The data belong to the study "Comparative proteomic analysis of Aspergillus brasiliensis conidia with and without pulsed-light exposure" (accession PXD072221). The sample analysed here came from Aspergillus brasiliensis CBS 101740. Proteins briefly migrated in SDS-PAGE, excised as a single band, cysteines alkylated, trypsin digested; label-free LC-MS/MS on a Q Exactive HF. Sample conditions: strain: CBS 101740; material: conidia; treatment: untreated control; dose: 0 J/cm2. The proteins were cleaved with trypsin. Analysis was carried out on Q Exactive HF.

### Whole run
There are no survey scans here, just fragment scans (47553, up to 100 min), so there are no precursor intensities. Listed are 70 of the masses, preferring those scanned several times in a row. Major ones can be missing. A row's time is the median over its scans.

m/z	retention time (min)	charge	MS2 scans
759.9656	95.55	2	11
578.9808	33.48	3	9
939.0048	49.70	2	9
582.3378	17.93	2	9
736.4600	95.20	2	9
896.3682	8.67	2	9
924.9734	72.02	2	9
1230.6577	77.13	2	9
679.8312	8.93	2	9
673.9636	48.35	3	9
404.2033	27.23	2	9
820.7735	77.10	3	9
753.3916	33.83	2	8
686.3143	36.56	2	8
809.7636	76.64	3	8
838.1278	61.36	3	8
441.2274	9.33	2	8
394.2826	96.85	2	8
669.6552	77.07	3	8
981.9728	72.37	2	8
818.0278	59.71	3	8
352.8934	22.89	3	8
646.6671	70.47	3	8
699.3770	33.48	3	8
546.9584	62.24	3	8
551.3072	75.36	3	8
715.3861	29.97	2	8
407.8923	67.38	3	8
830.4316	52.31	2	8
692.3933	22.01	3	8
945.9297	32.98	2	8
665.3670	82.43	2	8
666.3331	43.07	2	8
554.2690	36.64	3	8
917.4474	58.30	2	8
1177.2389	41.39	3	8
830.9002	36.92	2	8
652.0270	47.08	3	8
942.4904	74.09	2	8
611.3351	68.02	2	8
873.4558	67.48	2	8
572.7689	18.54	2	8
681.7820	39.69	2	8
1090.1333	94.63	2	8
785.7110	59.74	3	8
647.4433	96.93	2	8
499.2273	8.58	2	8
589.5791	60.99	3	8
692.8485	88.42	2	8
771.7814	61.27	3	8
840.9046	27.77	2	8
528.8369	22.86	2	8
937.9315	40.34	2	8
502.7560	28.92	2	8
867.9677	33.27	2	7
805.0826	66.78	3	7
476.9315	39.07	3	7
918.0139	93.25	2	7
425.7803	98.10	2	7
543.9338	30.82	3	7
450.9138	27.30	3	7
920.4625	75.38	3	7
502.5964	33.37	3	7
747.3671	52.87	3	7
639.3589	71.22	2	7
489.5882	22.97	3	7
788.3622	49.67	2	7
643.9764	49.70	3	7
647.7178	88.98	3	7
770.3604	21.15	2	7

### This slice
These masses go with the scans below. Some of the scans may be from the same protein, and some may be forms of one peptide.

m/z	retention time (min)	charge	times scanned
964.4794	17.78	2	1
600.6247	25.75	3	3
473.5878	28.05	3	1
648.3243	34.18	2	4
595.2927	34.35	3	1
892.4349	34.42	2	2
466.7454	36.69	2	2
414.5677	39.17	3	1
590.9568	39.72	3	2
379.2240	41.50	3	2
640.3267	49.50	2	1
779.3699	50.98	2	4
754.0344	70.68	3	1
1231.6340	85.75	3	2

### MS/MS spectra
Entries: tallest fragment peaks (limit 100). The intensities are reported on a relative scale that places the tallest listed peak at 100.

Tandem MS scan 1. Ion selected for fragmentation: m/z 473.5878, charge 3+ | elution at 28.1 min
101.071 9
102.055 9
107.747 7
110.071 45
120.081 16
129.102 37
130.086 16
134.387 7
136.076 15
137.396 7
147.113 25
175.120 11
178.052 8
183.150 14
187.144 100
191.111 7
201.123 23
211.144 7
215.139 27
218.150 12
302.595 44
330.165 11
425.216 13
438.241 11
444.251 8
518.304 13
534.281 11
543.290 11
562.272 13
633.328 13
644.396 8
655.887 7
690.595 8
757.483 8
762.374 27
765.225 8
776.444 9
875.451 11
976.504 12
Top hit: TIEVTLEDGSKAR 0.99
Source protein: Glutathione reductase (ASPBRDRAFT_33102, A0A1L9U9Z1)
Annotated peaks: 102.055 imm E | 175.120 y1 | 187.144 a2 | 215.139 b2 | 330.165 int(EVT) | 444.251 y4-NH3 | 518.304 y5 | 633.328 y6 | 762.374 y7 | 875.451 y8 | 976.504 y9

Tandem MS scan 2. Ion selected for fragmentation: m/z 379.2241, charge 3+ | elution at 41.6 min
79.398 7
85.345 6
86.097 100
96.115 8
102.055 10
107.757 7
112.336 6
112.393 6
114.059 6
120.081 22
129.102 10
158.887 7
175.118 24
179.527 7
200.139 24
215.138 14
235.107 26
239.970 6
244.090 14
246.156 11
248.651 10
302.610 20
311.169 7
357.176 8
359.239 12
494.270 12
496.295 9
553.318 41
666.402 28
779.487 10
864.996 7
Top hit: IENLLGHLAR 0.99
Source protein: Plasma membrane ATPase (ASPBRDRAFT_131155, A0A1L9UCL1)
Annotated peaks: 86.097 imm L/I | 102.055 imm E | 175.118 y1 | 215.138 a2 | 244.090 int(EN) | 246.156 y2 | 248.651 y4^2 | 357.176 b3 | 359.239 y3 | 496.295 y4 | 553.318 y5 | 666.402 y6 | 779.487 y7

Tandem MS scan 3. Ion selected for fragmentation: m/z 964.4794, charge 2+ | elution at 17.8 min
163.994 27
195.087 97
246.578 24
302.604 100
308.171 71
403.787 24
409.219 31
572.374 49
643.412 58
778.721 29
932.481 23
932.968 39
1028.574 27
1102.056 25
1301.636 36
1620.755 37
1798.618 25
Top hit: GHLTAM[Oxidation]TGDGVNDAPSLKK 0.90
Source protein: Plasma membrane ATPase (ASPBRDRAFT_131155, A0A1L9UCL1)
Annotated peaks: 195.087 b2 | 308.171 b3 | 409.219 b4 | 572.374 y5 | 643.412 y6 | 932.481 parent-CH4SO^2 | 1028.574 y10

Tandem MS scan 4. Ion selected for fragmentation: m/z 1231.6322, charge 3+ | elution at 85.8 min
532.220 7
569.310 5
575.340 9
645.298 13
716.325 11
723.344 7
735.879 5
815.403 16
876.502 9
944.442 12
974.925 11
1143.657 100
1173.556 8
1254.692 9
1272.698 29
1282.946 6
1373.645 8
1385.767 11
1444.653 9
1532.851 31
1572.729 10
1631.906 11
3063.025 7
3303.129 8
Top hit: KADC[Carbamidomethyl]GIAVEGATEAAQSSSDIVFLEPGLSTIIDSIK 0.90
Source protein: Plasma membrane ATPase (ASPBRDRAFT_131155, A0A1L9UCL1)
Annotated peaks: 532.220 b5 | 575.340 y5 | 645.298 b6 | 815.403 b8 | 876.502 y8 | 944.442 b9 | 974.925 b20^2 | 1143.657 y11 | 1173.556 b12 | 1254.692 y12-H2O | 1272.698 y12 | 1373.645 b14 | 1385.767 y13 | 1444.653 b15 | 1532.851 y14 | 1572.729 b16 | 1631.906 y15

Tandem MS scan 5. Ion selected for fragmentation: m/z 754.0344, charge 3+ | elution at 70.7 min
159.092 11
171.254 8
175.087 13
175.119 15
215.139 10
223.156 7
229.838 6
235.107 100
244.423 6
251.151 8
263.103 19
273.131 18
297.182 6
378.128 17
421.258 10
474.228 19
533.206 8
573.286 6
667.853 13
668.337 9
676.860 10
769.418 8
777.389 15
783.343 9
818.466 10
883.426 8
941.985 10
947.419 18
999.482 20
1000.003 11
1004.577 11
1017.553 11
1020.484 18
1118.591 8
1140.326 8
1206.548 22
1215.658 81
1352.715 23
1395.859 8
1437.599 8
Top hit: DFDSC[Carbamidomethyl]VAIHPTSAEELVTLR 0.90
Source protein: Glutathione reductase (ASPBRDRAFT_33102, A0A1L9U9Z1)
Annotated peaks: 175.119 y1 | 215.139 int(TL) | 223.156 int(IH-CO) | 235.107 a2 | 251.151 int(IH) | 263.103 b2 | 378.128 b3 | 421.258 int(VAIH) | 667.853 y12-H2O^2 | 676.860 y12^2 | 818.466 y15^2 | 941.985 y17^2 | 1017.553 y9 | 1118.591 y10 | 1215.658 y11 | 1352.715 y12

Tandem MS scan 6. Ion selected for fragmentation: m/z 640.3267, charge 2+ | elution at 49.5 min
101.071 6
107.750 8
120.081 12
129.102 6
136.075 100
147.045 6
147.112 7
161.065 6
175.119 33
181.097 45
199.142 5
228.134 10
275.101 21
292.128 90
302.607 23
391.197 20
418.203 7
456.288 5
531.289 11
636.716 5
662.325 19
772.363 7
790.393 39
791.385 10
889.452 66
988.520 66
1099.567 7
Top hit: YQVVQMLQDR 0.99
Source protein: Plasma membrane ATPase (ASPBRDRAFT_131155, A0A1L9UCL1)
Annotated peaks: 101.071 imm Q | 136.075 imm Y | 175.119 y1 | 199.142 int(VV) | 228.134 int(QV) | 275.101 b2-NH3 | 292.128 b2 | 391.197 b3 | 418.203 y3 | 531.289 y4 | 662.325 y5 | 889.452 y7 | 988.520 y8

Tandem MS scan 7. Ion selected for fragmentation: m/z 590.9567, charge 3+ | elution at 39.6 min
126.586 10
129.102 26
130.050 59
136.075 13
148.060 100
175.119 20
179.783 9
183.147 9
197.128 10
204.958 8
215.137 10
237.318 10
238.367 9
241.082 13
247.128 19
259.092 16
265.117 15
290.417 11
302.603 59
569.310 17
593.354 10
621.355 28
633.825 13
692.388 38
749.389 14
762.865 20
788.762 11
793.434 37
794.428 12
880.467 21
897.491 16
Top hit: GRFFLATSKEEEEVE 0.99
Source protein: Plasma membrane ATPase (ASPBRDRAFT_131155, A0A1L9UCL1)
Annotated peaks: 130.050 y1-H2O | 148.060 y1 | 241.082 int(EE-H2O) | 247.128 y2 | 259.092 int(EE) | 569.310 b10^2 | 593.354 a5 | 621.355 b5 | 633.825 b11^2 | 692.388 b6 | 762.865 b13^2 | 793.434 b7 | 880.467 b8

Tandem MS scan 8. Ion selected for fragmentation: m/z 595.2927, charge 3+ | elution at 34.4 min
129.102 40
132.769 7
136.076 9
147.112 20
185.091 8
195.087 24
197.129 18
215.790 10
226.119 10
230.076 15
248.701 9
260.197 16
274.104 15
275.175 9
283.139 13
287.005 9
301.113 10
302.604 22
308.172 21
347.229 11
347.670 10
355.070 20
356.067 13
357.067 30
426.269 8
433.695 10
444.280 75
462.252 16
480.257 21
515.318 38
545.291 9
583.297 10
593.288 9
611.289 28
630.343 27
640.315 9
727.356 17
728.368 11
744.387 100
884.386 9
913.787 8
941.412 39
Top hit: GHLTAMTGDGVNDAPSLK 0.99
Source protein: Plasma membrane ATPase (ASPBRDRAFT_131155, A0A1L9UCL1)
Annotated peaks: 129.102 y1-H2O | 147.112 y1 | 185.091 int(PS) | 195.087 b2 | 230.076 int(ND) | 260.197 y2 | 274.104 int(TGD) | 301.113 int(NDA) | 308.172 b3 | 347.229 y3 | 347.670 b7-H2O^2 | 426.269 y4-H2O | 433.695 b9-H2O^2 | 444.280 y4 | 480.257 b5 | 515.318 y5 | 583.297 a6 | 593.288 b6-H2O | 611.289 b6 | 630.343 y6 | 727.356 y7-NH3 | 744.387 y7 | 884.386 b9 | 941.412 b10

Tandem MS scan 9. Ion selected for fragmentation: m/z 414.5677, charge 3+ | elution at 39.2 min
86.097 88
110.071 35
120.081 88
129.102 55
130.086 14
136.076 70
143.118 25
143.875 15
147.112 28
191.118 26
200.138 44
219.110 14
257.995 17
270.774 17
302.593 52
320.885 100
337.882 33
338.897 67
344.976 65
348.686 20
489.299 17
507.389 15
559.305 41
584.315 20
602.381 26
Top hit: not identified

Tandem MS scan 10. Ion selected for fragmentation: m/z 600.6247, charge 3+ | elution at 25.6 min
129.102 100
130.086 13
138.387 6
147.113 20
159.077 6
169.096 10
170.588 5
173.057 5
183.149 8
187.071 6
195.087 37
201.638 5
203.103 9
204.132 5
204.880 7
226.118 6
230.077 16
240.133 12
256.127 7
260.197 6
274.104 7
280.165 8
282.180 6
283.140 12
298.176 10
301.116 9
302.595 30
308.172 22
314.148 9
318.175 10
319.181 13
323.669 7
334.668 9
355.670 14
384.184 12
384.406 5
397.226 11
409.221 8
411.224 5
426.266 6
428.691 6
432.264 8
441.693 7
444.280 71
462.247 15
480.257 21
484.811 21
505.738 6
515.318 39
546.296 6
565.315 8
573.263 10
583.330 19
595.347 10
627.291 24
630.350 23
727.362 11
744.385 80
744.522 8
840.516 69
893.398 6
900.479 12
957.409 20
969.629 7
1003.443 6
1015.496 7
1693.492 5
Relative to scan 8, this peptide measures about 16.00 Da heavier. The peaks in common include scan 8's b3, b5, y1, y2, y4, y5, y6 and y7. Shifted by that mass: that scan's b6 to 627.291, b10 to 957.409.
Top hit: GHLTAM[Oxidation]TGDGVNDAPSLK 0.99
Source protein: Plasma membrane ATPase (ASPBRDRAFT_131155, A0A1L9UCL1)
Annotated peaks: 129.102 y1-H2O | 130.086 y1-NH3 | 147.113 y1 | 159.077 int(TG) | 169.096 int(AP) | 173.057 int(GD) | 187.071 int(DA) | 195.087 b2 | 230.077 int(ND) | 256.127 int(APS) | 260.197 y2 | 274.104 int(TGD) | 280.165 int(PSL-H2O) | 298.176 int(PSL) | 301.116 int(NDA) | 308.172 b3 | 314.148 b6^2 | 355.670 b7-H2O^2 | 409.221 b4 | 426.266 y4-H2O | 441.693 b9-H2O^2 | 444.280 y4 | 462.247 b5-H2O | 480.257 b5 | 515.318 y5 | 627.291 b6 | 630.350 y6 | 727.362 y7-NH3 | 744.385 y7 | 900.479 y9 | 957.409 b10 | 1015.496 y10

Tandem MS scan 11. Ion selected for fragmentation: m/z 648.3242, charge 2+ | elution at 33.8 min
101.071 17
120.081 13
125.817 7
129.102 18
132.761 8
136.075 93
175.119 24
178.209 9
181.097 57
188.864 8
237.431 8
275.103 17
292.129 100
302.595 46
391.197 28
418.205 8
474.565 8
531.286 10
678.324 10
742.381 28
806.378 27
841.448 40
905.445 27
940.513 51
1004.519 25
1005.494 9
Against scan 6, the neutral mass is about 16.00 Da heavier. Shared peaks include scan 6's b2, b3, y1, y3 and y4. Moved by the same mass: that scan's y5 to 678.324, y7 to 905.445, y8 to 1004.519.
Top hit: YQVVQM[Oxidation]LQDR 0.99
Source protein: Plasma membrane ATPase (ASPBRDRAFT_131155, A0A1L9UCL1)
Annotated peaks: 101.071 imm Q | 136.075 imm Y | 175.119 y1 | 275.103 b2-NH3 | 292.129 b2 | 391.197 b3 | 418.205 y3 | 531.286 y4 | 678.324 y5 | 742.381 y6-CH4SO | 806.378 y6 | 841.448 y7-CH4SO | 905.445 y7 | 940.513 y8-CH4SO | 1004.519 y8

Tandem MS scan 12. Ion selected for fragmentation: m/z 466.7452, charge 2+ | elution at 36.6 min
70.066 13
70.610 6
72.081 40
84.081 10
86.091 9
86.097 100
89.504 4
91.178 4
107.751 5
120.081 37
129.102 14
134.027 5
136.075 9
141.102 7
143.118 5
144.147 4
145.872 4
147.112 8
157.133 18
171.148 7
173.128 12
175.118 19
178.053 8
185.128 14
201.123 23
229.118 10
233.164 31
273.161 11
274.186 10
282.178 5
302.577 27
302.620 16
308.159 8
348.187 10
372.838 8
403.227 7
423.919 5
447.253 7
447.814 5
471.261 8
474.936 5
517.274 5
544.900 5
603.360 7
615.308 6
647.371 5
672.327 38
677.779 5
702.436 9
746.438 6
Top hit: LFGPDEVR 0.95
Source protein: Glutathione reductase (ASPBRDRAFT_33102, A0A1L9U9Z1)
Annotated peaks: 70.066 imm P | 72.081 imm V | 86.097 imm L/I | 120.081 imm F | 175.118 y1 | 201.123 int(EV-CO) | 229.118 int(EV) | 233.164 a2 | 274.186 y2 | 308.159 y5^2 | 403.227 y3 | 615.308 y5 | 672.327 y6

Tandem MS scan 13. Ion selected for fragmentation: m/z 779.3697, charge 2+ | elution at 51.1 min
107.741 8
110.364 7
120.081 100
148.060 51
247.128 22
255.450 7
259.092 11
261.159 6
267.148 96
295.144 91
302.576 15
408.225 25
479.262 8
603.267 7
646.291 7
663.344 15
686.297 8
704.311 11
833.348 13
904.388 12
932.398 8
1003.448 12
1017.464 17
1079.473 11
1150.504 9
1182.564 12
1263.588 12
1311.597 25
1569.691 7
Compared with scan 7, the neutral mass is about 213.12 Da lighter. The peaks in common include scan 7's y1 and y2. Moved by the same mass: scan 7's b5 to 408.225 (b3 here), b6 to 479.262 (b4 here).
Top hit: FFLATSKEEEEVE 0.99
Source protein: Plasma membrane ATPase (ASPBRDRAFT_131155, A0A1L9UCL1)
Annotated peaks: 120.081 imm F | 148.060 y1 | 247.128 y2 | 259.092 int(EE) | 261.159 int(FL) | 267.148 a2 | 295.144 b2 | 408.225 b3 | 479.262 b4 | 1079.473 y9 | 1150.504 y10 | 1182.564 b10 | 1263.588 y11 | 1311.597 b11

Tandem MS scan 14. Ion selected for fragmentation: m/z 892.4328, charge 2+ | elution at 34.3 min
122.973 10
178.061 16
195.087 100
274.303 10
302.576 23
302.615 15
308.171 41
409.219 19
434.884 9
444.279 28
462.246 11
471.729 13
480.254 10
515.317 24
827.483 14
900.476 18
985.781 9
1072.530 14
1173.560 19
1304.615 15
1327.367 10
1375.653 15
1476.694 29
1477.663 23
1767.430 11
The same neutral mass as scan 8, in a different charge state and at about the same time. Recurring here: that scan's b2, b3, b5, y4 and y5.
Top hit: GHLTAMTGDGVNDAPSLK 0.99
Source protein: Plasma membrane ATPase (ASPBRDRAFT_131155, A0A1L9UCL1)
Annotated peaks: 195.087 b2 | 308.171 b3 | 409.219 b4 | 444.279 y4 | 462.246 b5-H2O | 480.254 b5 | 515.317 y5 | 900.476 y9 | 1072.530 y11 | 1173.560 y12 | 1304.615 y13 | 1375.653 y14 | 1476.694 y15

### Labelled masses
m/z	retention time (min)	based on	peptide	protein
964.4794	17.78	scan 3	GHLTAM[Oxidation]TGDGVNDAPSLKK	Plasma membrane ATPase (A0A1L9UCL1)
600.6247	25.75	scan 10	GHLTAM[Oxidation]TGDGVNDAPSLK	Plasma membrane ATPase (A0A1L9UCL1)
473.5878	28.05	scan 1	TIEVTLEDGSKAR	Glutathione reductase (A0A1L9U9Z1)
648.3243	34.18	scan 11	YQVVQM[Oxidation]LQDR	Plasma membrane ATPase (A0A1L9UCL1)
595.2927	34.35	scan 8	GHLTAMTGDGVNDAPSLK	Plasma membrane ATPase (A0A1L9UCL1)
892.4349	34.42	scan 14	GHLTAMTGDGVNDAPSLK	Plasma membrane ATPase (A0A1L9UCL1)
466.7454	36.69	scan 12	LFGPDEVR	Glutathione reductase (A0A1L9U9Z1)
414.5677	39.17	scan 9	unlabelled	-
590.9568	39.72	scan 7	GRFFLATSKEEEEVE	Plasma membrane ATPase (A0A1L9UCL1)
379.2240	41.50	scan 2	IENLLGHLAR	Plasma membrane ATPase (A0A1L9UCL1)
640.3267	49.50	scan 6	YQVVQMLQDR	Plasma membrane ATPase (A0A1L9UCL1)
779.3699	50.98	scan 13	FFLATSKEEEEVE	Plasma membrane ATPase (A0A1L9UCL1)
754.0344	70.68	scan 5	DFDSC[Carbamidomethyl]VAIHPTSAEELVTLR	Glutathione reductase (A0A1L9U9Z1)
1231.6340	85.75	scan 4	KADC[Carbamidomethyl]GIAVEGATEAAQSSSDIVFLEPGLSTIIDSIK	Plasma membrane ATPase (A0A1L9UCL1)

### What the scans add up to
- Scans 1, 5 and 12: 3 peptides of Glutathione reductase (ASPBRDRAFT_33102, A0A1L9U9Z1). These scans cover residues 215-227, 429-436 and 541-560 of its 560 residues.
- Scans 2, 3, 4, 6, 7, 8, 10, 11, 13 and 14: 7 peptides of Plasma membrane ATPase (ASPBRDRAFT_131155, A0A1L9UCL1). These scans cover residues 687-750, 980-989 and 1002-1016 of its 1016 residues.